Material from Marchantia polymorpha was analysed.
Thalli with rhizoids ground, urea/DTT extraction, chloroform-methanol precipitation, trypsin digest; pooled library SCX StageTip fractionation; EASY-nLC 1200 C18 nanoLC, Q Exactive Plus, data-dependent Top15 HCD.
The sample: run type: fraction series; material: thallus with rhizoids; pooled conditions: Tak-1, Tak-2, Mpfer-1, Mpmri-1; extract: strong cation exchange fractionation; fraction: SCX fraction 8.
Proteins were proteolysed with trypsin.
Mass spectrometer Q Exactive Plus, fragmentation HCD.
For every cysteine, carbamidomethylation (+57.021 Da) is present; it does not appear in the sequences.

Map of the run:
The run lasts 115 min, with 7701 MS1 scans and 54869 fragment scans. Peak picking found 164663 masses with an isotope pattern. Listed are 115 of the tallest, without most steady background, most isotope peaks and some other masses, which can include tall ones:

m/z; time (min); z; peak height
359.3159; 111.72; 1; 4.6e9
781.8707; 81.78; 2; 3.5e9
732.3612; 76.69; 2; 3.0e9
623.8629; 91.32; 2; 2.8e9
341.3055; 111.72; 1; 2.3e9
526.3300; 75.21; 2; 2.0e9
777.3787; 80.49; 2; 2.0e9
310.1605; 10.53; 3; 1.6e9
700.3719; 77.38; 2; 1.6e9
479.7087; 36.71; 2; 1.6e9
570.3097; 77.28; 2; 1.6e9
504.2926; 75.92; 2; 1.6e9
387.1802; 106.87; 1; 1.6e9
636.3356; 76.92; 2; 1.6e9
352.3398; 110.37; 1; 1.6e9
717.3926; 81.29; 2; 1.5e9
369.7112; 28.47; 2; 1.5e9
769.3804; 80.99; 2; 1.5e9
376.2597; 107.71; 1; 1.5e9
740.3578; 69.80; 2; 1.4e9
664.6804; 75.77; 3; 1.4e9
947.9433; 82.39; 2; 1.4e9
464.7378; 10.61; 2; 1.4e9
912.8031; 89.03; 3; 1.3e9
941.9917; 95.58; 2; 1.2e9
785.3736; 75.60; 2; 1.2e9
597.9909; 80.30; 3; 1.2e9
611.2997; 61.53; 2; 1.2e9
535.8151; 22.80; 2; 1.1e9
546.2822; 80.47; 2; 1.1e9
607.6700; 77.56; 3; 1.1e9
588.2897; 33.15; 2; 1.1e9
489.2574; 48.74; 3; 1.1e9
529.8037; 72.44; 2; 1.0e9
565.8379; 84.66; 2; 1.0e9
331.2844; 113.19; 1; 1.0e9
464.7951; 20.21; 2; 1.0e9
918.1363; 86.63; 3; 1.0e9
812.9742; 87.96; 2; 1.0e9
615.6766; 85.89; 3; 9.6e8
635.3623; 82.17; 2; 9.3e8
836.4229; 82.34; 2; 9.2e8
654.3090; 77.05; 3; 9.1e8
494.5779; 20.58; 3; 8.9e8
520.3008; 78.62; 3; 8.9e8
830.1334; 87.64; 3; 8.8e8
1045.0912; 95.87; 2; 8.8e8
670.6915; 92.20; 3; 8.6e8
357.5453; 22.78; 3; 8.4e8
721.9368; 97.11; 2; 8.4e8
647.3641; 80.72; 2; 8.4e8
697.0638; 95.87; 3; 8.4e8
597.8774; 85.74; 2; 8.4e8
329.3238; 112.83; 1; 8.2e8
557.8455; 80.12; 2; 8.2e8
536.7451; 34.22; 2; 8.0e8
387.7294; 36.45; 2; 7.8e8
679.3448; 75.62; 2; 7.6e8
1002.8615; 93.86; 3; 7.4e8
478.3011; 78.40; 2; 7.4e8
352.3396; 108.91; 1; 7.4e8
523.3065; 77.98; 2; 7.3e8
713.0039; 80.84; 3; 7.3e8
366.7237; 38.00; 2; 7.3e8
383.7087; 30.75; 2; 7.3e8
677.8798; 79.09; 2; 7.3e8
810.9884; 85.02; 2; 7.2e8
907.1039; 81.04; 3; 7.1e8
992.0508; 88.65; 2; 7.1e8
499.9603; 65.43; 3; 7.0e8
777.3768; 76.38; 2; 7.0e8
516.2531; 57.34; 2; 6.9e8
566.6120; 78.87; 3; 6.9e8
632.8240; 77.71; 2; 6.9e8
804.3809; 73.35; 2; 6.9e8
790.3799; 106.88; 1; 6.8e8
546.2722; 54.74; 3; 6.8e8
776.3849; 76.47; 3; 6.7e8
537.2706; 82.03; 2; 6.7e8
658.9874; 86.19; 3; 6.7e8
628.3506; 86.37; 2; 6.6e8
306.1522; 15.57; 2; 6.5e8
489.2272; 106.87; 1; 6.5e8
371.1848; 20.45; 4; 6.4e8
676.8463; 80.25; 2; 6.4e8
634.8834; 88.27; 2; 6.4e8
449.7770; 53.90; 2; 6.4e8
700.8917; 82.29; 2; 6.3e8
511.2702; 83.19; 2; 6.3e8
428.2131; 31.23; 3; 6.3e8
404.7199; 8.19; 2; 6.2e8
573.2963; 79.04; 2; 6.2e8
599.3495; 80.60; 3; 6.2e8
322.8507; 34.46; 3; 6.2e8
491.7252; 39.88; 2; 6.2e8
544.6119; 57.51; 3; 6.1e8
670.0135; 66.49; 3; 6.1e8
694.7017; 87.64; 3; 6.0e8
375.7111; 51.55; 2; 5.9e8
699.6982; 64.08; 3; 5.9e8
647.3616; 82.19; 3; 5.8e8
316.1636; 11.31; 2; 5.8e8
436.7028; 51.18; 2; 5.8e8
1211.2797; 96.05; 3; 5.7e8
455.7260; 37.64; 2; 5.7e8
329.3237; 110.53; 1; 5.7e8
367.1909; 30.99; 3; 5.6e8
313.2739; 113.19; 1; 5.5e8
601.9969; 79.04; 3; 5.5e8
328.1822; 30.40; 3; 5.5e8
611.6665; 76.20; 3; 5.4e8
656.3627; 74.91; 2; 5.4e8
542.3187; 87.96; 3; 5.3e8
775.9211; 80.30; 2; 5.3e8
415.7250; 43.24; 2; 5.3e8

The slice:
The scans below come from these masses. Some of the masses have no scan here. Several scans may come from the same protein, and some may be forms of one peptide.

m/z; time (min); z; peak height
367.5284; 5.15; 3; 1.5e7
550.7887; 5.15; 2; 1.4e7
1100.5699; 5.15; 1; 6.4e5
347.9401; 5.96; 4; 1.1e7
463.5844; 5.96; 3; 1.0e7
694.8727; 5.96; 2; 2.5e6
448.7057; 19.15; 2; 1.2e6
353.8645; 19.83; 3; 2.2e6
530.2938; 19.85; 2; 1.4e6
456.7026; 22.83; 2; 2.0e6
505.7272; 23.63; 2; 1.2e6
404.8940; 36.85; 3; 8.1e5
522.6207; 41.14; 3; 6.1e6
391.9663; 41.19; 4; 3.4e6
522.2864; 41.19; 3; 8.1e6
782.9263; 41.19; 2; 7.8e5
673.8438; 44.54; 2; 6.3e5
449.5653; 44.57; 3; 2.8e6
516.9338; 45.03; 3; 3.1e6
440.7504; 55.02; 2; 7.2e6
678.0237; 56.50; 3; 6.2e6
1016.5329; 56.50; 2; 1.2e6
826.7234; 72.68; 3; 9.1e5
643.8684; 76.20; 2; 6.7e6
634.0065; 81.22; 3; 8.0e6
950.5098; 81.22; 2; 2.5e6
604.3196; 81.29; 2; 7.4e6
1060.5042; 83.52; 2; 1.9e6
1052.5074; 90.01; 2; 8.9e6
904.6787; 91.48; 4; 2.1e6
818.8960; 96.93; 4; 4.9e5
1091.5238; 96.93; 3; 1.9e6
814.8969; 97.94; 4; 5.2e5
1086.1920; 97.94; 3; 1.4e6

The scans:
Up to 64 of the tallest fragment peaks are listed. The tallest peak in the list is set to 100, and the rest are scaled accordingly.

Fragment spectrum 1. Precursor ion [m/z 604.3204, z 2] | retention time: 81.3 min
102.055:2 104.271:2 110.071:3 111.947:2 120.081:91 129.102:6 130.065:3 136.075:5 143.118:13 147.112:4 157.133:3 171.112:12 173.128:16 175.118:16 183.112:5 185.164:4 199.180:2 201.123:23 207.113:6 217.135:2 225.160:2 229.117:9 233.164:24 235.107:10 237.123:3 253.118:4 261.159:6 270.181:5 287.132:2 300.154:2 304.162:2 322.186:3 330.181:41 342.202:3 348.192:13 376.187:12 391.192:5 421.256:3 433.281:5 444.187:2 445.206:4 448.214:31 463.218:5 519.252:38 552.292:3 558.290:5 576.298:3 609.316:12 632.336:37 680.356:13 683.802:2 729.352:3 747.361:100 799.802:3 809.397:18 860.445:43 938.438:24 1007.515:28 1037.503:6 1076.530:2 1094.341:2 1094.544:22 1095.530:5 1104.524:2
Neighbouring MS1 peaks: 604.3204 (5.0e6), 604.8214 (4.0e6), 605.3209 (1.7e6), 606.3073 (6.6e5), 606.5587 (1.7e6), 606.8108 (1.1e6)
Assigned peaks: 175.118 [y1 +R]; 304.162 [y2 +E]; 391.192 [y3 +S]; 448.214 [y4 +G]; 519.252 [y5 +A]; 632.336 [y6 +L]; 747.361 [y7 +D]; 860.445 [y8 +I]; 1007.515 [y9 +F]; 1094.544 [y10 +S]; 201.123 [b2 +LS]; 348.192 [b3 +F]; 576.298 [b5 +ID]; 287.132 [y2-NH3]; 729.352 [y7-H2O]; 1076.530 [y10-H2O]; 183.112 [b2-H2O]; 330.181 [b3-H2O]; 558.290 [b5-H2O]; 173.128 [a2]; 207.113 [SF-CO internal]; 229.117 [ID internal]; 233.164 [FI-CO internal]; 235.107 [SF internal]; 261.159 [FI internal]; 300.154 [DLA internal]; 342.202 [IDL internal]; 376.187 [FID internal]; 463.218 [SFID internal]; 102.055 [Imm-E]; 120.081 [Imm-F]
Possible sequences: {"LSFIDLAGSER": 0.99}

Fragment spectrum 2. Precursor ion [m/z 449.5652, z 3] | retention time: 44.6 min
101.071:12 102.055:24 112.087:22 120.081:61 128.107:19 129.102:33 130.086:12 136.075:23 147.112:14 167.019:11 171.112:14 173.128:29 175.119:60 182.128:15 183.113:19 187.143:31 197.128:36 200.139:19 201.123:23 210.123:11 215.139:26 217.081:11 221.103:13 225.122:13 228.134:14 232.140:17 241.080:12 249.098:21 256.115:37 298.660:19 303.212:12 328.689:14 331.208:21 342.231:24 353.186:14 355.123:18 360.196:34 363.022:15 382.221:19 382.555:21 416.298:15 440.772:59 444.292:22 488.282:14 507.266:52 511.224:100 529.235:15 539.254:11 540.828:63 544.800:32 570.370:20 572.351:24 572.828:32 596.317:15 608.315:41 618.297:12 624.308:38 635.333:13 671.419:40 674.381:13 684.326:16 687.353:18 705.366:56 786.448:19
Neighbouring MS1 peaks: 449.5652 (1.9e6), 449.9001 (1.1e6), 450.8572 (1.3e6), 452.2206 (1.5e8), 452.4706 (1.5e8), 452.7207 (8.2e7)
Assigned peaks: 175.119 [y1 +R]; 232.140 [y2 +G]; 360.196 [y3 +Q]; 507.266 [y4 +F]; 608.315 [y5 +T]; 705.366 [y6 +P]; 353.186 [y6^2+]; 544.800 [y9^2+ +NRI]; 529.235 [b4]; 687.353 [y6-H2O]; 241.080 [b2-H2O]; 355.123 [b3-H2O]; 511.224 [b4-H2O]; 256.115 [b4-H2O^2+]; 624.308 [b5-H2O]; 102.055 [a1]; 101.071 [Imm-Q]; 112.087 [Imm-R-NH3]; 120.081 [Imm-F]
Possible sequences: {"EENRIPTFQGR": 0.99}

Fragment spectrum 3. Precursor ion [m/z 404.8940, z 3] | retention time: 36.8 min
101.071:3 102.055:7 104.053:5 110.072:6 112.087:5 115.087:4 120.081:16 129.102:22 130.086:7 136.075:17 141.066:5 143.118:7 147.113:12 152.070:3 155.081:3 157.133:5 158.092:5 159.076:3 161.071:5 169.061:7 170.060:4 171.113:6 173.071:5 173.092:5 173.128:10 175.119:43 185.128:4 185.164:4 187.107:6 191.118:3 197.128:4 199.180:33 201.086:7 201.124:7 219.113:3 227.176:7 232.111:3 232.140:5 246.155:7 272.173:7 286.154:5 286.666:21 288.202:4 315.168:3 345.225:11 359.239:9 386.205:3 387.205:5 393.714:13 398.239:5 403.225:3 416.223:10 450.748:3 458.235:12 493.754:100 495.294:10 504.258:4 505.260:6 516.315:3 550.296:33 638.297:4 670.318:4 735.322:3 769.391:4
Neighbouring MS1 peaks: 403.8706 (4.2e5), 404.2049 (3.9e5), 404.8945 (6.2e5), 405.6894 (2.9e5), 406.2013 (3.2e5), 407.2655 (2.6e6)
Assigned peaks: 175.119 [y1 +R]; 416.223 [y4 +PGS]; 286.666 [y5^2+ +R]; 393.714 [y7^2+ +VD]; 458.235 [y8^2+ +E]; 493.754 [y9^2+ +A]; 550.296 [y10^2+ +L]; 227.176 [b2 +LL]; 158.092 [y1-NH3]; 769.391 [y7-NH3]; 199.180 [a2]; 155.081 [PG internal]; 157.133 [LA-CO internal]; 173.092 [AE-CO internal]; 185.128 [LA internal]; 201.086 [AE internal]; 102.055 [Imm-E]; 112.087 [Imm-R-NH3]
Possible sequences: {"LLAEVDRPGSR": 0.99}

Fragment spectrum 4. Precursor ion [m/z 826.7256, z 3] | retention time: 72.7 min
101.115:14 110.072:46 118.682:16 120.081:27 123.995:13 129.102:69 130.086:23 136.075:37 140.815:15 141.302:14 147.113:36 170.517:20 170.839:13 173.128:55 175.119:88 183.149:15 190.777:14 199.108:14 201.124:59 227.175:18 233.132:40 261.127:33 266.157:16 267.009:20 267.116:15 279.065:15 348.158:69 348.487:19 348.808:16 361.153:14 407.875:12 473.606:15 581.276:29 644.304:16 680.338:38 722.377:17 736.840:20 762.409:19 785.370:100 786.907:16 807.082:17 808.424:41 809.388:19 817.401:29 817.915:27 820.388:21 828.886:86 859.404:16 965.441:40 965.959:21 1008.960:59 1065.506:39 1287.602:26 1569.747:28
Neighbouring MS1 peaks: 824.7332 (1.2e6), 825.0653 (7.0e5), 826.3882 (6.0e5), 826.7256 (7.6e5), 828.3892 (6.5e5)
Assigned peaks: 175.119 [y1 +R]; 1287.602 [y11]; 644.304 [y11^2+]; 736.840 [y13^2+ +NA]; 1569.747 [y14 +P]; 785.370 [y14^2+]; 828.886 [y15^2+ +S]; 965.441 [y17^2+ +CI]; 1008.960 [y18^2+ +S]; 1065.506 [y19^2+ +I]; 201.124 [b2 +TV]; 348.158 [b3 +M[+15.9949]]; 173.128 [a2]; 820.388 [precursor-H2O^3+]; 233.132 [M[+15.9949]I-CO internal]; 261.127 [M[+15.9949]I internal]; 361.153 [ISC internal]; 110.072 [Imm-H]
Possible sequences: {"TVM[+15.9949]ISCISPNAGSCEHTLNTLR isolated at M+1": 0.90}

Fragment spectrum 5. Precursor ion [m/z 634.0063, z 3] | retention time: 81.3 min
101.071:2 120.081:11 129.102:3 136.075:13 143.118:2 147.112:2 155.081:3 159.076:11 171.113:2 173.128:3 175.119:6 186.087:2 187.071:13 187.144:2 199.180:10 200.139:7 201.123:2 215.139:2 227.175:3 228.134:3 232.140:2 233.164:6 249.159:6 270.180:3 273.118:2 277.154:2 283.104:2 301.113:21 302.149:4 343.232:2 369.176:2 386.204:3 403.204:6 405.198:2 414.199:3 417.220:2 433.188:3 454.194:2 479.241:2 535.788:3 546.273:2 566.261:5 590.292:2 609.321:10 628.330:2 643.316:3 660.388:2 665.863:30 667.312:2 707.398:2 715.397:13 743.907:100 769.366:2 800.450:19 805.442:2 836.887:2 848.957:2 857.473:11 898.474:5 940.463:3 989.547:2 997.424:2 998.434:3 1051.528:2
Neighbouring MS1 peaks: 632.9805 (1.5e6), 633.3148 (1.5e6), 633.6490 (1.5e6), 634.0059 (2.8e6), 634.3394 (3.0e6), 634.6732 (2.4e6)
Assigned peaks: 175.119 [y1 +R]; 417.220 [y3 +NQ]; 643.316 [y5 +PE]; 479.241 [y8^2+ +TGR]; 535.788 [y9^2+ +L]; 609.321 [y10^2+ +F]; 665.863 [y11^2+ +I]; 715.397 [y12^2+ +V]; 743.907 [y13^2+ +G]; 800.450 [y14^2+ +I]; 857.473 [y15^2+ +N]; 187.071 [b2 +DA]; 301.113 [b3 +N]; 414.199 [b4 +I]; 940.463 [y8-NH3]; 848.957 [y15-NH3^2+]; 283.104 [b3-H2O]; 454.194 [b5-NH3]; 159.076 [a2]; 273.118 [a3]; 386.204 [a4]; 628.330 [precursor-NH3^3+]; 143.118 [IG-CO internal]; 171.113 [IG internal]; 186.087 [AN internal]; 187.144 [LT-CO internal]; 200.139 [NI-CO internal]; 215.139 [LT internal]; 228.134 [NI internal]; 270.180 [IGV internal]; 101.071 [Imm-Q]; 120.081 [Imm-F]
Possible sequences: {"DANIGVIFLTGRPENQR": 0.99}

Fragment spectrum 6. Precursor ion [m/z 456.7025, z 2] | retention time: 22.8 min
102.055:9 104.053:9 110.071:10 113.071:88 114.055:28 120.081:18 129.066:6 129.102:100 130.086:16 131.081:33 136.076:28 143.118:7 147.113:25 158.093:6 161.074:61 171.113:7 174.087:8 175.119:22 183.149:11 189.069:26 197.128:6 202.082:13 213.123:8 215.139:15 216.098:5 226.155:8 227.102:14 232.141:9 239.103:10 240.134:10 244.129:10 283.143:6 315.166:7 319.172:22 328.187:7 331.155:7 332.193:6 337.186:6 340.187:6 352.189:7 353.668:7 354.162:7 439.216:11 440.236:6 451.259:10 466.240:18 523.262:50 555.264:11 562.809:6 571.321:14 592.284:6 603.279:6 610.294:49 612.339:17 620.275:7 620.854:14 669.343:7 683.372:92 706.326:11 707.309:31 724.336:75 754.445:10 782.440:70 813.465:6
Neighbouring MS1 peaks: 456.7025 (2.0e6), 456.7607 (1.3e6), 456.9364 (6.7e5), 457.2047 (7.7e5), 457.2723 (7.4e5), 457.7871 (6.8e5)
Assigned peaks: 175.119 [y1 +R]; 232.141 [y2 +G]; 319.172 [y3 +S]; 466.240 [y4 +F]; 523.262 [y5 +G]; 610.294 [y6 +S]; 724.336 [y7 +N]; 189.069 [b2 +GM]; 158.093 [y1-NH3]; 592.284 [y6-H2O]; 706.326 [y7-H2O]; 707.309 [y7-NH3]; 353.668 [y7-H2O^2+]; 354.162 [y7-NH3^2+]; 161.074 [a2]; 104.053 [Imm-M]; 120.081 [Imm-F]
Possible sequences: {"GMNSGFSGR": 0.99}

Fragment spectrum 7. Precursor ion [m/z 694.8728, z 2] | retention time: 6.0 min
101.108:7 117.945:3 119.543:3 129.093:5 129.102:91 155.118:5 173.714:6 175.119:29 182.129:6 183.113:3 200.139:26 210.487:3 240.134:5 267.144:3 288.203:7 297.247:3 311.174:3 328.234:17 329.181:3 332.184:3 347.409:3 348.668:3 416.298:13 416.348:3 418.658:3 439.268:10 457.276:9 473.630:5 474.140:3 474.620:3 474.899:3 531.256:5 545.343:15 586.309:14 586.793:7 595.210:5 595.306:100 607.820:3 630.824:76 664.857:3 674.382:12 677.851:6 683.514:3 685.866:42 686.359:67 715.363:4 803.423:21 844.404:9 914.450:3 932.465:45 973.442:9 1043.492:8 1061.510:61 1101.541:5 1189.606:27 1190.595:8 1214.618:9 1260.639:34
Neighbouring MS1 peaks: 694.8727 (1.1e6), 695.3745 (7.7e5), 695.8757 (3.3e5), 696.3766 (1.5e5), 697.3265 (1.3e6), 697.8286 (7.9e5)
Assigned peaks: 175.119 [y1 +R]; 288.203 [y2 +L]; 803.423 [y7]; 932.465 [y8 +E]; 1189.606 [y11 +SGL]; 595.306 [y11^2+]; 1260.639 [y12 +A]; 630.824 [y12^2+]; 200.139 [b2 +KA]; 457.276 [b5 +SGL]; 1101.541 [b11]; 1214.618 [b12 +L]; 607.820 [b12^2+]; 914.450 [y8-H2O]; 586.793 [y11-NH3^2+]; 182.129 [b2-H2O]; 183.113 [b2-NH3]; 439.268 [b5-H2O]; 101.108 [a1]; 685.866 [precursor-H2O^2+]; 686.359 [precursor-NH3^2+]; 329.181 [ASGL internal]
Possible sequences: {"KASGLESDIAELR": 0.99}

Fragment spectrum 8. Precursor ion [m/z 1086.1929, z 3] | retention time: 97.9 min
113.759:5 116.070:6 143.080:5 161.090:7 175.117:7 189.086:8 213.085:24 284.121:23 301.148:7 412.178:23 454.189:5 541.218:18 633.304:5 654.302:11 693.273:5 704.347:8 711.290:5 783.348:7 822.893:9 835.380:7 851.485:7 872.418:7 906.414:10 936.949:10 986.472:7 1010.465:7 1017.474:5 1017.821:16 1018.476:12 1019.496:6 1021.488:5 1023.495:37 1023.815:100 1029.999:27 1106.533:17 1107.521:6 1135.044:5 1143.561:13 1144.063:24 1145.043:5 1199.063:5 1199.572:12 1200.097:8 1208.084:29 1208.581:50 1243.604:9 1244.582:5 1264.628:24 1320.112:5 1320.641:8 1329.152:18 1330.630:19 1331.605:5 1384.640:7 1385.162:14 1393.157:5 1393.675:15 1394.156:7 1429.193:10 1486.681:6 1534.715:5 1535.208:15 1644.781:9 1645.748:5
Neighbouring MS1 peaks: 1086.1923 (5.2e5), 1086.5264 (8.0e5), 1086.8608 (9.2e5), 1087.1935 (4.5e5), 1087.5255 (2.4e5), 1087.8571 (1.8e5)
Assigned peaks: 175.117 [y1 +R]; 633.304 [y5]; 704.347 [y6 +A]; 835.380 [y7 +M]; 906.414 [y8 +A]; 1019.496 [y9 +L]; 1106.533 [y10 +S]; 1243.604 [y11 +H]; 1330.630 [y12 +S]; 1644.781 [y15 +SNL]; 822.893 [y15^2+]; 872.418 [y16^2+ +V]; 936.949 [y17^2+ +E]; 986.472 [y18^2+ +V]; 1029.999 [y19^2+ +S]; 1143.561 [y21^2+ +NL]; 1208.084 [y22^2+ +E]; 1264.628 [y23^2+ +I]; 1329.152 [y24^2+ +E]; 1393.157 [y25^2+ +Q]; 1534.715 [y28^2+ +PDA]; 1023.495 [y28^3+]; 189.086 [b2 +ST]; 1384.640 [b13]; 1021.488 [y19-NH3^2+]; 1135.044 [y21-NH3^2+]; 1199.063 [y22-H2O^2+]; 1199.572 [y22-NH3^2+]; 1320.112 [y24-H2O^2+]; 1320.641 [y24-NH3^2+]; 454.189 [b5-H2O]; 711.290 [b7-H2O]; 161.090 [a2]; 284.121 [PDA internal]; 301.148 [VSN internal]; 412.178 [PDAQ internal]; 541.218 [PDAQE internal]; 654.302 [PDAQEI internal]; 1144.063 [y21^2+ isotope]; 1208.581 [y22^2+ isotope]; 1535.208 [y28^2+ isotope]
Possible sequences: {"STPDAQEIENLSVEVSNLSHSLAMAQQMAR": 0.99}

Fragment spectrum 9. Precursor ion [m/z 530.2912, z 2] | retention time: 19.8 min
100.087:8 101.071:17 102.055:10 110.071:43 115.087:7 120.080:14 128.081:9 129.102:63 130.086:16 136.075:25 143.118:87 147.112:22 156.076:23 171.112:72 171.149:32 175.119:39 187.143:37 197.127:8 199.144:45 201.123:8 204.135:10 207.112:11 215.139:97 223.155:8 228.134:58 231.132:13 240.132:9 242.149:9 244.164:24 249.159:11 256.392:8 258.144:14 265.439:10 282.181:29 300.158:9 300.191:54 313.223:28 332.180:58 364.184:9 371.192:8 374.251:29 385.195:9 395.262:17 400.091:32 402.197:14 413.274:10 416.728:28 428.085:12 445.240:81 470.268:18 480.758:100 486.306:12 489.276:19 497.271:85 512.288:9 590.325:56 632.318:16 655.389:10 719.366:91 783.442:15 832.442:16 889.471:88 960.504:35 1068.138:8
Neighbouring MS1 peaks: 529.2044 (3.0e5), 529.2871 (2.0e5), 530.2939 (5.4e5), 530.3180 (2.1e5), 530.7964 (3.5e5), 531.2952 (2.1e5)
Assigned peaks: 175.119 [y1 +R]; 374.251 [y3 +KA]; 489.276 [y4 +D]; 590.325 [y5 +T]; 719.366 [y6 +E]; 832.442 [y7 +L]; 416.728 [y7^2+]; 889.471 [y8 +G]; 445.240 [y8^2+]; 960.504 [y9 +A]; 480.758 [y9^2+]; 171.112 [b2 +VA]; 228.134 [b3 +G]; 143.118 [a2]; 242.149 [AGL internal]; 371.192 [AGLE internal]; 102.055 [Imm-E]
Possible sequences: {"VAGLETDKAR": 0.99}

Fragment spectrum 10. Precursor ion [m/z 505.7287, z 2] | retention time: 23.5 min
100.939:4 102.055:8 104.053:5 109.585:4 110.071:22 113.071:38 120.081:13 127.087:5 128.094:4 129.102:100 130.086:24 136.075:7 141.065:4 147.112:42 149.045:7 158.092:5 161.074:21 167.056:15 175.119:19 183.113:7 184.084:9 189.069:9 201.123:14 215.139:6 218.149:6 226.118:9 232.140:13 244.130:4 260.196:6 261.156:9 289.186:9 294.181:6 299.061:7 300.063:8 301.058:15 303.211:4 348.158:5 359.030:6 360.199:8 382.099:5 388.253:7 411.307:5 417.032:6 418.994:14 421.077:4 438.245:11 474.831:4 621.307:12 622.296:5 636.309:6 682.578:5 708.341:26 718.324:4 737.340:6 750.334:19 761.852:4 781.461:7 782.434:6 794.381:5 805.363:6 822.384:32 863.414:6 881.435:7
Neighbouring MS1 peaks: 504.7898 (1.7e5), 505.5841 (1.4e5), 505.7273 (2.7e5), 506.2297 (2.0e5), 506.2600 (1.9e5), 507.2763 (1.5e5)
Assigned peaks: 175.119 [y1 +R]; 232.140 [y2 +G]; 360.199 [y3 +Q]; 621.307 [y5 +NF]; 708.341 [y6 +S]; 822.384 [y7 +N]; 189.069 [b2 +GM]; 158.092 [y1-NH3]; 805.363 [y7-NH3]; 161.074 [a2]; 104.053 [Imm-M]; 120.081 [Imm-F]
Possible sequences: {"GMNSNFQGR": 0.99}

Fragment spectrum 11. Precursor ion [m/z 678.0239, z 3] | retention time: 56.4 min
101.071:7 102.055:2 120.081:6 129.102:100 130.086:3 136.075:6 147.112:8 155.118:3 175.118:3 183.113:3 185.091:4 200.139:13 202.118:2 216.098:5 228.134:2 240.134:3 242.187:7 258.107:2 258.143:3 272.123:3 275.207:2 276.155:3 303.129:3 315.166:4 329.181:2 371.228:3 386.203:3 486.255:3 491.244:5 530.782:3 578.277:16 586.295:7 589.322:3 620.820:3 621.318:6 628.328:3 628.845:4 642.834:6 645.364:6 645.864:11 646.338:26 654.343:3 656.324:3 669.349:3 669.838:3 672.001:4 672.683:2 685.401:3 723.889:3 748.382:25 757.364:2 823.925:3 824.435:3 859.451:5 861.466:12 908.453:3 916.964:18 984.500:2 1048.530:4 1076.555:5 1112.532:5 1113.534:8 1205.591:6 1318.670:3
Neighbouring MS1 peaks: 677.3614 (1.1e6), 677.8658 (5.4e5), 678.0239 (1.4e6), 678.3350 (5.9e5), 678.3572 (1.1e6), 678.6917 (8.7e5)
Assigned peaks: 147.112 [y1 +K]; 276.155 [y2 +E]; 491.244 [y4 +SQ]; 578.277 [y5 +S]; 748.382 [y7 +AV]; 861.466 [y8 +L]; 1076.555 [y10 +SQ]; 1205.591 [y11 +E]; 1318.670 [y12 +L]; 723.889 [y13^2+ +K]; 823.925 [y15^2+ +AE]; 859.451 [y16^2+ +A]; 916.964 [y17^2+ +D]; 654.343 [y18^3+ +K]; 200.139 [b2 +AK]; 315.166 [b3 +D]; 386.203 [b4 +A]; 586.295 [b11^2+]; 129.102 [y1-H2O]; 130.086 [y1-NH3]; 258.143 [y2-H2O]; 486.255 [y9-H2O^2+]; 908.453 [y17-NH3^2+]; 183.113 [b2-NH3]; 185.091 [b4-NH3^2+]; 669.349 [b13-H2O^2+]; 258.107 [DAA internal]; 272.123 [AAE internal]; 303.129 [SSQ internal]; 329.181 [AEK internal]; 371.228 [EKL internal]; 101.071 [Imm-Q]; 102.055 [Imm-E]
Possible sequences: {"AKDAAEKLESQLAVSSQEK": 0.99}

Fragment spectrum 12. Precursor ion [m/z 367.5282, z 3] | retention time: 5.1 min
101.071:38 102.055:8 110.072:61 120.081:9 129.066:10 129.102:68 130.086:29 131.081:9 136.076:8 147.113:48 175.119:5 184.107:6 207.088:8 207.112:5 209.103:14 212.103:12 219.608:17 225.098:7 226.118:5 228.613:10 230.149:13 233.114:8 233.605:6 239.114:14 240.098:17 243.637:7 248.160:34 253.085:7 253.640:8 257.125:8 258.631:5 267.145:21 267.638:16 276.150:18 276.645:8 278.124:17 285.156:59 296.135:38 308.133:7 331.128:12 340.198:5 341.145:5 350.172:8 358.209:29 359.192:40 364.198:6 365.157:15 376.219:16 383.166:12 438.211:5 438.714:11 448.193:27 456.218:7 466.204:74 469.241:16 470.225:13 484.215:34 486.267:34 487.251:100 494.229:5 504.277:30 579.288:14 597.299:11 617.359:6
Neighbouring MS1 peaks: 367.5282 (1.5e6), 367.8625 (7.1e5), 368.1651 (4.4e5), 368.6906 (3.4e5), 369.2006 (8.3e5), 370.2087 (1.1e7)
Assigned peaks: 147.113 [y1 +K]; 248.160 [y2 +T]; 376.219 [y3 +Q]; 504.277 [y4 +Q]; 617.359 [y5 +L]; 296.135 [b3 +SAH]; 383.166 [b4 +S]; 484.215 [b5 +T]; 597.299 [b6 +L]; 129.102 [y1-H2O]; 130.086 [y1-NH3]; 230.149 [y2-H2O]; 358.209 [y3-H2O]; 359.192 [y3-NH3]; 486.267 [y4-H2O]; 487.251 [y4-NH3]; 243.637 [y4-H2O^2+]; 278.124 [b3-H2O]; 365.157 [b4-H2O]; 466.204 [b5-H2O]; 233.605 [b5-H2O^2+]; 579.288 [b6-H2O]; 131.081 [a2]; 456.218 [a5]; 207.088 [HS-H2O internal]; 209.103 [AH internal]; 225.098 [HS internal]; 257.125 [QQ internal]; 101.071 [Imm-Q]; 110.072 [Imm-H]
Possible sequences: {"SAHSTLQQTK": 0.99}

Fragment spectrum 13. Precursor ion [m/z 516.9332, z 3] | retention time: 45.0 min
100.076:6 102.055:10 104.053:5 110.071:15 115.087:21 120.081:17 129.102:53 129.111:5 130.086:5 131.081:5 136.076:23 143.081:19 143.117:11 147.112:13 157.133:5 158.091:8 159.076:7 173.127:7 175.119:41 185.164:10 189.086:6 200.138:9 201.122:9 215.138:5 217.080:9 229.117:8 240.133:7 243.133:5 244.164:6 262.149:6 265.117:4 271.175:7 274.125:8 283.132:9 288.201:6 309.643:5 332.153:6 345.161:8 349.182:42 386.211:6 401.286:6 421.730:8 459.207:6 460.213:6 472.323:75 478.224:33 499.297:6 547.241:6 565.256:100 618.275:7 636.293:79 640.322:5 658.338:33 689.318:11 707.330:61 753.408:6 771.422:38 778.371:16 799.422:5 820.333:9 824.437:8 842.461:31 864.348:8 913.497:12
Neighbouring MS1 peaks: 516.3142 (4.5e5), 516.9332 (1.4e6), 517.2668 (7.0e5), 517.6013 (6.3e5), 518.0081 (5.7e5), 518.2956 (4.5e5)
Assigned peaks: 175.119 [y1 +R]; 262.149 [y2 +S]; 349.182 [y3 +S]; 478.224 [y4 +E]; 565.256 [y5 +S]; 283.132 [y5^2+]; 636.293 [y6 +A]; 707.330 [y7 +A]; 778.371 [y8 +A]; 200.138 [b2 +AK]; 658.338 [b6]; 771.422 [b7 +L]; 386.211 [b7^2+]; 842.461 [b8 +A]; 421.730 [b8^2+]; 913.497 [b9 +A]; 158.091 [y1-NH3]; 332.153 [y3-NH3]; 460.213 [y4-H2O]; 547.241 [y5-H2O]; 274.125 [y5-H2O^2+]; 309.643 [y6-H2O^2+]; 689.318 [y7-H2O]; 345.161 [y7-H2O^2+]; 640.322 [b6-H2O]; 753.408 [b7-H2O]; 115.087 [AA-CO internal]; 131.081 [AS-CO internal]; 143.081 [AA internal]; 159.076 [AS internal]; 189.086 [TD-CO internal]; 201.122 [DL-CO internal]; 215.138 [LE-CO internal]; 217.080 [TD internal]; 229.117 [DL internal]; 243.133 [LE internal]; 459.207 [LETD internal]; 102.055 [Imm-E]; 129.111 [Imm-R]
Possible sequences: {"AKLETDLAAASESSR": 0.95}

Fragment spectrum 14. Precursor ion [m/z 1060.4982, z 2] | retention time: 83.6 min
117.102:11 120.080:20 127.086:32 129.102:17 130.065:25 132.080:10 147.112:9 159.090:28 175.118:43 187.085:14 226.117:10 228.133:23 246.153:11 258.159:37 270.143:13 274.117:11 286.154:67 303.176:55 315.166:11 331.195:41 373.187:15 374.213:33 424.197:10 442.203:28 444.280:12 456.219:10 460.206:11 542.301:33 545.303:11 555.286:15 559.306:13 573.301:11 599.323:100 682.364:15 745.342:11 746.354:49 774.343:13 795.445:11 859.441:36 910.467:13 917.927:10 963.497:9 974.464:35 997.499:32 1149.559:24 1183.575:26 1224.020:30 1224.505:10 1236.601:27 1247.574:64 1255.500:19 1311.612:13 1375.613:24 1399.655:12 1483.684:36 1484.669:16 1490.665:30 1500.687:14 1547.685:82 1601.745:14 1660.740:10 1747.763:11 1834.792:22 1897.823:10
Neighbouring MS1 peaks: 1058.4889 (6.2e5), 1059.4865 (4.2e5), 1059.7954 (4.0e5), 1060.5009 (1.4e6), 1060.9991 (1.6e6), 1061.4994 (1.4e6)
Assigned peaks: 175.118 [y1 +R]; 246.153 [y2 +A]; 303.176 [y3 +G]; 374.213 [y4 +A]; 542.301 [y6 +PA]; 599.323 [y7 +G]; 746.354 [y8 +M[+15.9949]]; 859.441 [y9 +L]; 974.464 [y10 +D]; 1247.574 [y12 +WS]; 1490.665 [y14 +DQ]; 1547.685 [y15 +G]; 774.343 [y15^2+]; 917.927 [y18^2+ +SSL]; 286.154 [b2 +VW]; 373.187 [b3 +S]; 573.301 [b5 +SL]; 745.342 [b7 +GD]; 682.364 [y8-CH4SO]; 795.445 [y9-CH4SO]; 910.467 [y10-CH4SO]; 997.499 [y11-CH4SO]; 1183.575 [y12-CH4SO]; 1483.684 [y15-CH4SO]; 442.203 [b4-H2O]; 555.286 [b5-H2O]; 258.159 [a2]; 545.303 [a5]; 226.117 [GPA internal]; 274.117 [WS internal]; 159.090 [Imm-W]
Possible sequences: {"VWSSLGDQWSDLM[+15.9949]GPAAGAR": 0.99}

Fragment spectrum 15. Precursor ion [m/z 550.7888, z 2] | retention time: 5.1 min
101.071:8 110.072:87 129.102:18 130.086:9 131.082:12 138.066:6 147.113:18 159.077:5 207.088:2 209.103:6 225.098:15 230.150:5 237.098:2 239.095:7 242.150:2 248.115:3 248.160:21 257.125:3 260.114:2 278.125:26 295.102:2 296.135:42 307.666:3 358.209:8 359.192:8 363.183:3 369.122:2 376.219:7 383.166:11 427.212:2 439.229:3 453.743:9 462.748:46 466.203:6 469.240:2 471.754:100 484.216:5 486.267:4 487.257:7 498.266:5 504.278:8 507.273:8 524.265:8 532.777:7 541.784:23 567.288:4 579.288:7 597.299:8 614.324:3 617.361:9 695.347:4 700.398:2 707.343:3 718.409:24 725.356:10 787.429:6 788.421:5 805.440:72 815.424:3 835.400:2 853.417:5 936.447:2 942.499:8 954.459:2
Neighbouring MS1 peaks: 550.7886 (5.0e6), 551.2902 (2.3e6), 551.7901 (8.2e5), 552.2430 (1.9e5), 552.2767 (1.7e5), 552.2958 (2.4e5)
The same neutral mass as scan 12, in a different charge state and at about the same time. Recurring here: scan 12's b4, b5, b6, y1, y2, y3, y4 and y5.
Assigned peaks: 147.113 [y1 +K]; 248.160 [y2 +T]; 376.219 [y3 +Q]; 504.278 [y4 +Q]; 617.361 [y5 +L]; 718.409 [y6 +T]; 805.440 [y7 +S]; 942.499 [y8 +H]; 471.754 [y8^2+]; 507.273 [y9^2+ +A]; 159.077 [b2 +SA]; 296.135 [b3 +H]; 383.166 [b4 +S]; 484.216 [b5 +T]; 597.299 [b6 +L]; 725.356 [b7 +Q]; 363.183 [b7^2+]; 853.417 [b8 +Q]; 427.212 [b8^2+]; 954.459 [b9 +T]; 129.102 [y1-H2O]; 130.086 [y1-NH3]; 230.150 [y2-H2O]; 358.209 [y3-H2O]; 359.192 [y3-NH3]; 486.267 [y4-H2O]; 700.398 [y6-H2O]; 787.429 [y7-H2O]; 788.421 [y7-NH3]; 462.748 [y8-H2O^2+]; 498.266 [y9-H2O^2+]; 278.125 [b3-H2O]; 466.203 [b5-H2O]; 579.288 [b6-H2O]; 707.343 [b7-H2O]; 835.400 [b8-H2O]; 936.447 [b9-H2O]; 131.082 [a2]; 541.784 [precursor-H2O^2+]; 207.088 [HS-H2O internal]; 209.103 [AH internal]; 225.098 [HS internal]; 242.150 [LQ internal]; 257.125 [QQ internal]; 439.229 [HSTL internal]; 101.071 [Imm-Q]; 110.072 [Imm-H]
Possible sequences: {"SAHSTLQQTK": 0.99}

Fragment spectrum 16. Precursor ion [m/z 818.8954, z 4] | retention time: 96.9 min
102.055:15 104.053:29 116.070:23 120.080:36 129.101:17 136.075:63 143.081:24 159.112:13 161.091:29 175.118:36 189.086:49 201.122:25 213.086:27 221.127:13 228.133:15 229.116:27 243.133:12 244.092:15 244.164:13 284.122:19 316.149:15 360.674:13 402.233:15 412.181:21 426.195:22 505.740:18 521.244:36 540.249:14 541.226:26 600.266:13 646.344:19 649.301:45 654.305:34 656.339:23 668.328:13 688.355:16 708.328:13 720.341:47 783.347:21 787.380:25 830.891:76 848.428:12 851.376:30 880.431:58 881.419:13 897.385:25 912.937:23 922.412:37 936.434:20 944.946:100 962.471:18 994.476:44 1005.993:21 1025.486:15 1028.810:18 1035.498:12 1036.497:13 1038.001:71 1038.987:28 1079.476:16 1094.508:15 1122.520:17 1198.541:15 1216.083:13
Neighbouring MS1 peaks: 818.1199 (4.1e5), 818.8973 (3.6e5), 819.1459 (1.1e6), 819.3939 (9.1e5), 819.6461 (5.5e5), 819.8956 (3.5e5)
Compared with scan 8, the neutral mass is about 16.00 Da heavier. Shared peaks include scan 8's b2 and y1. Moved by the same mass: that scan's y5 to 649.301, y6 to 720.341, y7 to 851.376, y8 to 922.412, y9 to 1035.498.
Assigned peaks: 175.118 [y1 +R]; 521.244 [y4 +QM[+15.9949]A]; 649.301 [y5 +Q]; 720.341 [y6 +A]; 360.674 [y6^2+]; 851.376 [y7 +M]; 426.195 [y7^2+]; 922.412 [y8 +A]; 1035.498 [y9 +L]; 1122.520 [y10 +S]; 787.380 [y14^2+]; 830.891 [y15^2+ +S]; 880.431 [y16^2+ +V]; 944.946 [y17^2+ +E]; 994.476 [y18^2+ +V]; 1038.001 [y19^2+ +S]; 1216.083 [y22^2+ +ENL]; 1028.810 [y28^3+]; 189.086 [b2 +ST]; 600.266 [b6]; 1198.541 [b11]; 656.339 [y6-CH4SO]; 848.428 [y16-CH4SO^2+]; 936.434 [y17-NH3^2+]; 1005.993 [y19-CH4SO^2+]; 161.091 [a2]; 201.122 [LS internal]; 213.086 [PD internal]; 228.133 [NL internal]; 229.116 [VE internal]; 243.133 [EI internal]; 244.092 [EN internal]; 284.122 [PDA internal]; 316.149 [SVE internal]; 412.181 [PDAQ internal]; 654.305 [PDAQEI internal]; 102.055 [Imm-E]; 104.053 [Imm-M]; 1036.497 [y9 isotope]
Possible sequences: {"STPDAQEIENLSVEVSNLSHSLAMAQQM[+15.9949]AR": 0.99}

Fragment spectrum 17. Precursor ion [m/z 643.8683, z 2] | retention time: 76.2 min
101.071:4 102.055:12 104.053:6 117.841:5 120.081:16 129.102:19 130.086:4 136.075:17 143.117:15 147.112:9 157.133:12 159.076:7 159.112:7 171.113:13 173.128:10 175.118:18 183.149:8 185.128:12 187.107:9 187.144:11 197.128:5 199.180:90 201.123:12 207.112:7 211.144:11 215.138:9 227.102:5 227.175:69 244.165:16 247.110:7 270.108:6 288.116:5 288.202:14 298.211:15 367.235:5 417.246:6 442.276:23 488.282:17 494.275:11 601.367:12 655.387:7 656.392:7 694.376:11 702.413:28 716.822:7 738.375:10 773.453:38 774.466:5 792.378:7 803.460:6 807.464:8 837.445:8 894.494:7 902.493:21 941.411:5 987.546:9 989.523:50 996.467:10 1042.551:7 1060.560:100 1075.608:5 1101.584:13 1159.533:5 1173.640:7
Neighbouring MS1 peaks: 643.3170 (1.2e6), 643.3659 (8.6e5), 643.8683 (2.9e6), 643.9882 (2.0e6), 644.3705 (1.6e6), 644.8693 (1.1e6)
Assigned peaks: 175.118 [y1 +R]; 288.202 [y2 +L]; 417.246 [y3 +E]; 488.282 [y4 +A]; 601.367 [y5 +I]; 702.413 [y6 +T]; 773.453 [y7 +A]; 902.493 [y8 +E]; 989.523 [y9 +S]; 1060.560 [y10 +A]; 1173.640 [y11 +L]; 227.175 [b2 +LL]; 298.211 [b3 +A]; 1042.551 [y10-H2O]; 367.235 [b4-H2O]; 199.180 [a2]; 157.133 [LA-CO internal]; 159.076 [AS internal]; 185.128 [LA internal]; 187.144 [TI-CO internal]; 197.128 [TI-H2O internal]; 215.138 [TI internal]; 270.108 [ASE-H2O internal]; 288.116 [ASE internal]; 102.055 [Imm-E]
Possible sequences: {"LLASEATIAELR": 0.99}
Likely interfering peptide: AVITISADYGFGDSETKR, charge 3, m/z 643.99; its peaks: 171.113 [b2]; 656.392 [b7]; 792.378 [y7]; 996.467 [y9]; 1159.533 [y10]

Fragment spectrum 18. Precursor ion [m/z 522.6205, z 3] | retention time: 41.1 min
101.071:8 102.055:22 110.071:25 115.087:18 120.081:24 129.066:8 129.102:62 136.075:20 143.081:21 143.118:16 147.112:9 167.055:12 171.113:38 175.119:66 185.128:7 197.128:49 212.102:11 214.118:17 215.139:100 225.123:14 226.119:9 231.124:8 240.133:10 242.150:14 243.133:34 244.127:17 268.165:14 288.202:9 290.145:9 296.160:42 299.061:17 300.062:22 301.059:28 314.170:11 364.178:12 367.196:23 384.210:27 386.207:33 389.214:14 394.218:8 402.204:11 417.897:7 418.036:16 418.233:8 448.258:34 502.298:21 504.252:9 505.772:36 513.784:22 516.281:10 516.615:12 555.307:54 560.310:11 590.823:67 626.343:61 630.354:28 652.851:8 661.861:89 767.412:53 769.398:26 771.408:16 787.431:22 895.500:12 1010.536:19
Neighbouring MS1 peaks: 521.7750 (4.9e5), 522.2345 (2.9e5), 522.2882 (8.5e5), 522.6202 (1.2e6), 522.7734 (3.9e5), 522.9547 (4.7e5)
Assigned peaks: 175.119 [y1 +R]; 290.145 [y2 +D]; 389.214 [y3 +V]; 502.298 [y4 +I]; 630.354 [y5 +Q]; 767.412 [y6 +H]; 384.210 [y6^2+]; 895.500 [y7 +K]; 448.258 [y7^2+]; 1010.536 [y8 +D]; 505.772 [y8^2+]; 590.823 [y10^2+ +AV]; 626.343 [y11^2+ +A]; 417.897 [y11^3+]; 661.861 [y12^2+ +A]; 243.133 [b2 +EL]; 314.170 [b3 +A]; 555.307 [b6 +AAV]; 652.851 [y12-H2O^2+]; 225.123 [b2-H2O]; 296.160 [b3-H2O]; 367.196 [b4-H2O]; 102.055 [a1]; 215.139 [a2]; 516.281 [precursor-H2O^3+]; 516.615 [precursor-NH3^3+]; 115.087 [AA-CO internal]; 143.081 [AA internal]; 143.118 [AV-CO internal]; 171.113 [AV internal]; 185.128 [LA internal]; 214.118 [AAA internal]; 242.150 [QI internal]; 244.127 [DK internal]; 394.218 [KHQ internal]; 101.071 [Imm-Q]; 110.071 [Imm-H]; 418.233 [y11^3+ isotope]
Possible sequences: {"ELAAAVDKHQIVDR isolated at M+1": 0.99}

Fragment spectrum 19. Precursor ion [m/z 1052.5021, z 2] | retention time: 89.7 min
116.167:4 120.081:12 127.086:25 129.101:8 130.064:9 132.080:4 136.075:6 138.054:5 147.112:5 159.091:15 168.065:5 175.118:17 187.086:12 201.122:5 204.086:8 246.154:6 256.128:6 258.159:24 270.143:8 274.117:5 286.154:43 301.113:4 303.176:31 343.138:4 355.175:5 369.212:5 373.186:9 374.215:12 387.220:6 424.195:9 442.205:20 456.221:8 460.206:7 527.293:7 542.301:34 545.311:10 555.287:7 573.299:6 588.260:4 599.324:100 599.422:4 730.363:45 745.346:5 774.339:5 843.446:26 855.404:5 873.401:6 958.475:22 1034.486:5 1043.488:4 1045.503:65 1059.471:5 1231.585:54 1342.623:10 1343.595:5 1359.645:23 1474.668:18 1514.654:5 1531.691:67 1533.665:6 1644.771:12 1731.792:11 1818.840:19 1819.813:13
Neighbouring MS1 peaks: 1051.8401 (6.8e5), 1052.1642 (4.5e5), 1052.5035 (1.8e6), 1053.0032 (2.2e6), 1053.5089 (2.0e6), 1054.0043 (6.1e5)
Relative to scan 14, this peptide measures about 15.99 Da lighter. The peaks in common include scan 14's b5, b7, y1, y2, y3, y4, y6 and y7. Shifted by that mass: scan 14's y8 to 730.363, y9 to 843.446, y10 to 958.475, y12 to 1231.585, y14 to 1474.668.
Assigned peaks: 175.118 [y1 +R]; 246.154 [y2 +A]; 303.176 [y3 +G]; 374.215 [y4 +A]; 542.301 [y6 +PA]; 599.324 [y7 +G]; 730.363 [y8 +M]; 843.446 [y9 +L]; 958.475 [y10 +D]; 1045.503 [y11 +S]; 1231.585 [y12 +W]; 1359.645 [y13 +Q]; 1474.668 [y14 +D]; 1531.691 [y15 +G]; 1644.771 [y16 +L]; 1731.792 [y17 +S]; 1818.840 [y18 +S]; 286.154 [b2 +VW]; 373.186 [b3 +S]; 573.299 [b5 +SL]; 745.346 [b7 +GD]; 873.401 [b8 +Q]; 1342.623 [y13-NH3]; 1514.654 [y15-NH3]; 355.175 [b3-H2O]; 442.205 [b4-H2O]; 555.287 [b5-H2O]; 855.404 [b8-H2O]; 258.159 [a2]; 1043.488 [precursor-H2O^2+]; 201.122 [SL internal]; 274.117 [WS internal]; 301.113 [GDQ internal]; 159.091 [Imm-W]
Possible sequences: {"VWSSLGDQWSDLMGPAAGAR": 0.99}

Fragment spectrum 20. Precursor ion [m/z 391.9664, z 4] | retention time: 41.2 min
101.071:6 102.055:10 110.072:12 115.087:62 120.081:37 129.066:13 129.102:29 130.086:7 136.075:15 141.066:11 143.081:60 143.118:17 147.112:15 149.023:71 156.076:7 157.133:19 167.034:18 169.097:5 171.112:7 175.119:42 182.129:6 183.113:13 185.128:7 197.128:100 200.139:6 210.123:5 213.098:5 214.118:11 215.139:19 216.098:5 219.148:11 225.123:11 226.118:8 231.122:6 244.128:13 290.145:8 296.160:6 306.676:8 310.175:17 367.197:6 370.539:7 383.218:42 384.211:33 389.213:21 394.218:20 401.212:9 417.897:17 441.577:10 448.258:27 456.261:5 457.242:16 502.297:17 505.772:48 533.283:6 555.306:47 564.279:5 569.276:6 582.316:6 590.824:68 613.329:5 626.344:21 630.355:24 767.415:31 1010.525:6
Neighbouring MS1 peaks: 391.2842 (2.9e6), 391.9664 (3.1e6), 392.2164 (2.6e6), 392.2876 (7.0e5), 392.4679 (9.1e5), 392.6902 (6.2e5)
Assigned peaks: 175.119 [y1 +R]; 290.145 [y2 +D]; 389.213 [y3 +V]; 502.297 [y4 +I]; 630.355 [y5 +Q]; 767.415 [y6 +H]; 384.211 [y6^2+]; 448.258 [y7^2+ +K]; 505.772 [y8^2+ +D]; 370.539 [y9^3+ +V]; 590.824 [y10^2+ +A]; 394.218 [y10^3+]; 626.344 [y11^2+ +A]; 417.897 [y11^3+]; 441.577 [y12^3+ +A]; 613.329 [y5-NH3]; 306.676 [y5-H2O^2+]; 582.316 [y10-NH3^2+]; 225.123 [b2-H2O]; 296.160 [b3-H2O]; 367.197 [b4-H2O]; 102.055 [a1]; 215.139 [a2]; 115.087 [AA-CO internal]; 143.081 [AA internal]; 143.118 [AV-CO internal]; 157.133 [LA-CO internal]; 171.112 [AV internal]; 185.128 [LA internal]; 214.118 [AAA internal]; 244.128 [DK internal]; 101.071 [Imm-Q]; 110.072 [Imm-H]
Possible sequences: {"ELAAAVDKHQIVDR": 0.99}

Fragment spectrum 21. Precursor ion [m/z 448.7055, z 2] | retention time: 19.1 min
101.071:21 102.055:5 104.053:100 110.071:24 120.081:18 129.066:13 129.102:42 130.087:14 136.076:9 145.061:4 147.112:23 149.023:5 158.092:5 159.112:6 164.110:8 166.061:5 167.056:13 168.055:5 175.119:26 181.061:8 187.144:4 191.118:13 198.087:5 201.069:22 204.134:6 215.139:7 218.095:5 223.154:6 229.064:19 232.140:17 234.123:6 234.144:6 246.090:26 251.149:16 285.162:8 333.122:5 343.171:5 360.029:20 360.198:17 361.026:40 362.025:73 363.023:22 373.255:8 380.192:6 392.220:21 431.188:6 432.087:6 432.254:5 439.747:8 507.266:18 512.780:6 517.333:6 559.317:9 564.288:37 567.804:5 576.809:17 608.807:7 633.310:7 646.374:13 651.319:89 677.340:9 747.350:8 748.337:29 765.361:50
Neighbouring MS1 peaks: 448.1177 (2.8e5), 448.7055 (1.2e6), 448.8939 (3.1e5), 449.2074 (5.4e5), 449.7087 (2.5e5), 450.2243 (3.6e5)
Assigned peaks: 175.119 [y1 +R]; 232.140 [y2 +G]; 360.198 [y3 +Q]; 507.266 [y4 +F]; 564.288 [y5 +G]; 651.319 [y6 +S]; 765.361 [y7 +N]; 246.090 [b2 +MN]; 333.122 [b3 +S]; 158.092 [y1-NH3]; 343.171 [y3-NH3]; 633.310 [y6-H2O]; 747.350 [y7-H2O]; 748.337 [y7-NH3]; 229.064 [b2-NH3]; 218.095 [a2]; 145.061 [SG internal]; 101.071 [Imm-Q]; 104.053 [Imm-M]; 120.081 [Imm-F]
Possible sequences: {"MNSGFQGR": 0.99}

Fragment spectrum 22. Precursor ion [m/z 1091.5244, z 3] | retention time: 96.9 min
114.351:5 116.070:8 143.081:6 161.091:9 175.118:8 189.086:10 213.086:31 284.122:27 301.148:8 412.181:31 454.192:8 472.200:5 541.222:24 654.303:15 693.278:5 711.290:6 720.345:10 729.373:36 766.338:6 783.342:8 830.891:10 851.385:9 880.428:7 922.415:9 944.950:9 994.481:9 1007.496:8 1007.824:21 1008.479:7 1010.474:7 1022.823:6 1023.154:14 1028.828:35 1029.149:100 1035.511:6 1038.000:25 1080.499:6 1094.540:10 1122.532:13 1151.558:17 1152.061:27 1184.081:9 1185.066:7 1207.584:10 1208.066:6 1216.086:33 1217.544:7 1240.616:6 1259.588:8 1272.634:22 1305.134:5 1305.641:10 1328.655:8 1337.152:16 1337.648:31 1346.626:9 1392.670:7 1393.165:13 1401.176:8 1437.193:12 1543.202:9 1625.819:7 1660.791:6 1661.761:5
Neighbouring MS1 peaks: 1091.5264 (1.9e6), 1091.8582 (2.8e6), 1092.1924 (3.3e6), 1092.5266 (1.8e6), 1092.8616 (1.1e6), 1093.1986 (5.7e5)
The same neutral mass as scan 16, in a different charge state and at about the same time. Recurring here: scan 16's y10, y15^2+, y16^2+, y17^2+, y18^2+, y19^2+, y22^2+ and y28^3+.
Assigned peaks: 175.118 [y1 +R]; 720.345 [y6]; 851.385 [y7 +M]; 922.415 [y8 +A]; 1035.511 [y9 +L]; 1122.532 [y10 +S]; 1259.588 [y11 +H]; 1346.626 [y12 +S]; 1660.791 [y15 +SNL]; 830.891 [y15^2+]; 880.428 [y16^2+ +V]; 944.950 [y17^2+ +E]; 994.481 [y18^2+ +V]; 1038.000 [y19^2+ +S]; 1094.540 [y20^2+ +L]; 1151.558 [y21^2+ +N]; 1216.086 [y22^2+ +E]; 1272.634 [y23^2+ +I]; 1337.152 [y24^2+ +E]; 1401.176 [y25^2+ +Q]; 1028.828 [y28^3+ +PDA]; 189.086 [b2 +ST]; 472.200 [b5 +PDA]; 1184.081 [y22-CH4SO^2+]; 1207.584 [y22-NH3^2+]; 1328.655 [y24-NH3^2+]; 1392.670 [y25-NH3^2+]; 454.192 [b5-H2O]; 711.290 [b7-H2O]; 161.091 [a2]; 284.122 [PDA internal]; 301.148 [VSN internal]; 412.181 [PDAQ internal]; 541.222 [PDAQE internal]; 654.303 [PDAQEI internal]; 1152.061 [y21^2+ isotope]; 1337.648 [y24^2+ isotope]; 1393.165 [y25-NH3^2+ isotope]
Possible sequences: {"STPDAQEIENLSVEVSNLSHSLAMAQQM[+15.9949]AR": 0.95}

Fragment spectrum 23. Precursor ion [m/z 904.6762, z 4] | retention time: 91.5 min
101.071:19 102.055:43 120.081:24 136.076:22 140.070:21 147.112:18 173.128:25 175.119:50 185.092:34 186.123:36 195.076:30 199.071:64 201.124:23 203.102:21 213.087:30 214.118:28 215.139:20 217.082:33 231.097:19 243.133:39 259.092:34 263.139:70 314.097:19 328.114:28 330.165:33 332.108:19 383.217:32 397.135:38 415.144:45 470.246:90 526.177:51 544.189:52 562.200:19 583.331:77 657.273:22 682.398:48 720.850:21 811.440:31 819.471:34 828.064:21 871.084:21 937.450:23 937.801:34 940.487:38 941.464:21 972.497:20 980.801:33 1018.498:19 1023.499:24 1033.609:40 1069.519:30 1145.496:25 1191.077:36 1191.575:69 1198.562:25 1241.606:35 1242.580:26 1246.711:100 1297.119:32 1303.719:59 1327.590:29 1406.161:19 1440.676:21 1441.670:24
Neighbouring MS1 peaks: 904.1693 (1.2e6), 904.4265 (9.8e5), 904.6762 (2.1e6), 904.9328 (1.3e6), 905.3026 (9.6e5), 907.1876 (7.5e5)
Assigned peaks: 175.119 [y1 +R]; 383.217 [y3 +AH]; 470.246 [y4 +S]; 583.331 [y5 +I]; 682.398 [y6 +V]; 811.440 [y7 +E]; 940.487 [y8 +E]; 1069.519 [y9 +E]; 1198.562 [y10 +E]; 1327.590 [y11 +E]; 1440.676 [y12 +L]; 720.850 [y12^2+]; 1023.499 [y18^2+]; 1191.077 [y21^2+ +GYD]; 1241.606 [y22^2+ +T]; 828.064 [y22^3+]; 937.450 [y25^3+ +SIQ]; 231.097 [b2 +ET]; 562.200 [b5 +DSE]; 1297.119 [y23-NH3^2+]; 213.087 [b2-H2O]; 328.114 [b3-H2O]; 415.144 [b4-H2O]; 544.189 [b5-H2O]; 657.273 [b6-H2O]; 102.055 [a1]; 203.102 [a2]; 173.128 [SI-CO internal]; 199.071 [TD-H2O internal]; 201.124 [SI internal]; 215.139 [EL-CO internal]; 217.082 [TD internal]; 243.133 [EL internal]; 259.092 [EE internal]; 314.097 [DSE-H2O internal]; 330.165 [SEL internal]; 332.108 [DSE internal]; 101.071 [Imm-Q]; 136.076 [Imm-Y]; 1191.575 [y21^2+ isotope]; 1441.670 [y12 isotope]
Possible sequences: {"ETDSELESIQTGYDGHINAILEEEEEVISAHR isolated at M+2": 0.98}

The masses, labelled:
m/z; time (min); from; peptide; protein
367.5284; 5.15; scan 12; SAHSTLQQTK; C2 domain-containing protein (A0A176WS12)
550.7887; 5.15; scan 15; SAHSTLQQTK; C2 domain-containing protein (A0A176WS12)
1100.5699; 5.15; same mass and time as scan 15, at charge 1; SAHSTLQQTK; C2 domain-containing protein (A0A176WS12)
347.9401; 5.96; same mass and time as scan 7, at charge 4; KASGLESDIAELR; C2 domain-containing protein (A0A176WS12)
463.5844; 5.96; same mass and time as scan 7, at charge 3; KASGLESDIAELR; C2 domain-containing protein (A0A176WS12)
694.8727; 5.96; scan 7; KASGLESDIAELR; C2 domain-containing protein (A0A176WS12)
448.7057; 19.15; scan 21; MNSGFQGR; Kinesin motor domain-containing protein (A0AAF6ATM3)
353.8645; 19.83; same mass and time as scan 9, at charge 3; VAGLETDKAR; C2 domain-containing protein (A0A176WS12)
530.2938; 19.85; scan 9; VAGLETDKAR; C2 domain-containing protein (A0A176WS12)
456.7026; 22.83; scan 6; GMNSGFSGR; Kinesin motor domain-containing protein (A0AAF6ATM3)
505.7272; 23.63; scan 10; GMNSNFQGR; Kinesin motor domain-containing protein (A0AAF6ATM3)
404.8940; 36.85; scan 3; LLAEVDRPGSR; Kinesin motor domain-containing protein (A0AAF6ATM3)
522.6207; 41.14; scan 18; ELAAAVDKHQIVDR isolated at M+1; C2 domain-containing protein (A0A176WS12)
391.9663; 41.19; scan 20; ELAAAVDKHQIVDR; C2 domain-containing protein (A0A176WS12)
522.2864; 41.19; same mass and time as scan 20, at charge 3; ELAAAVDKHQIVDR; C2 domain-containing protein (A0A176WS12)
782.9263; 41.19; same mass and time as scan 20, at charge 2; ELAAAVDKHQIVDR; C2 domain-containing protein (A0A176WS12)
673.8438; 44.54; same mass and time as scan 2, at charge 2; EENRIPTFQGR; Kinesin motor domain-containing protein (A0AAF6ATM3)
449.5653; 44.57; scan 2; EENRIPTFQGR; Kinesin motor domain-containing protein (A0AAF6ATM3)
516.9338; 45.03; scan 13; AKLETDLAAASESSR; C2 domain-containing protein (A0A176WS12)
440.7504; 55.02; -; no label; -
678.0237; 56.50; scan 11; AKDAAEKLESQLAVSSQEK; C2 domain-containing protein (A0A176WS12)
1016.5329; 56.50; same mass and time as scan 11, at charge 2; AKDAAEKLESQLAVSSQEK; C2 domain-containing protein (A0A176WS12)
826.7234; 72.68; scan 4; TVM[+15.9949]ISCISPNAGSCEHTLNTLR isolated at M+1; Kinesin motor domain-containing protein (A0AAF6ATM3)
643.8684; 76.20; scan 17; LLASEATIAELR; C2 domain-containing protein (A0A176WS12)
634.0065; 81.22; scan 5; DANIGVIFLTGRPENQR; Acid phosphatase (A0A176VX63)
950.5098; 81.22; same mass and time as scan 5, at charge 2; DANIGVIFLTGRPENQR; Acid phosphatase (A0A176VX63)
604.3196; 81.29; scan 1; LSFIDLAGSER; Kinesin motor domain-containing protein (A0AAF6ATM3)
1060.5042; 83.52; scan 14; VWSSLGDQWSDLM[+15.9949]GPAAGAR; Acid phosphatase (A0A176VX63)
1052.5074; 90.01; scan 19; VWSSLGDQWSDLMGPAAGAR; Acid phosphatase (A0A176VX63)
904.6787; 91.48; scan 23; ETDSELESIQTGYDGHINAILEEEEEVISAHR isolated at M+2; Kinesin motor domain-containing protein (A0AAF6ATM3)
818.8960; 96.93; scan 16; STPDAQEIENLSVEVSNLSHSLAMAQQM[+15.9949]AR; C2 domain-containing protein (A0A176WS12)
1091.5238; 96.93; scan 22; STPDAQEIENLSVEVSNLSHSLAMAQQM[+15.9949]AR; C2 domain-containing protein (A0A176WS12)
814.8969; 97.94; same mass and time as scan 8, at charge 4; STPDAQEIENLSVEVSNLSHSLAMAQQMAR; C2 domain-containing protein (A0A176WS12)
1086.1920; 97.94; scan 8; STPDAQEIENLSVEVSNLSHSLAMAQQMAR; C2 domain-containing protein (A0A176WS12)

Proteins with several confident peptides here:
- Scans 1, 2, 3, 4, 6, 10, 21 and 23: 8 peptides of Kinesin motor domain-containing protein (Mp_1g23880, A0AAF6ATM3). These scans cover residues 429-439, 499-520, 618-626, 630-638, 696-706, 712-719, 925-956 and 972-982 of its 1030 residues.
- Scans 5, 14 and 19: 2 peptides of Acid phosphatase (AXG93_2931s1040, A0A176VX63). These scans cover residues 262-278 and 326-345 of its 357 residues.
- Scans 7, 8, 9, 11, 12, 13, 15, 16, 17, 18, 20 and 22: 8 peptides of C2 domain-containing protein (AXG93_879s1070, A0A176WS12). These scans cover residues 232-261, 327-345, 387-398, 400-413, 427-436, 519-531, 534-543 and 549-563 of its 1505 residues.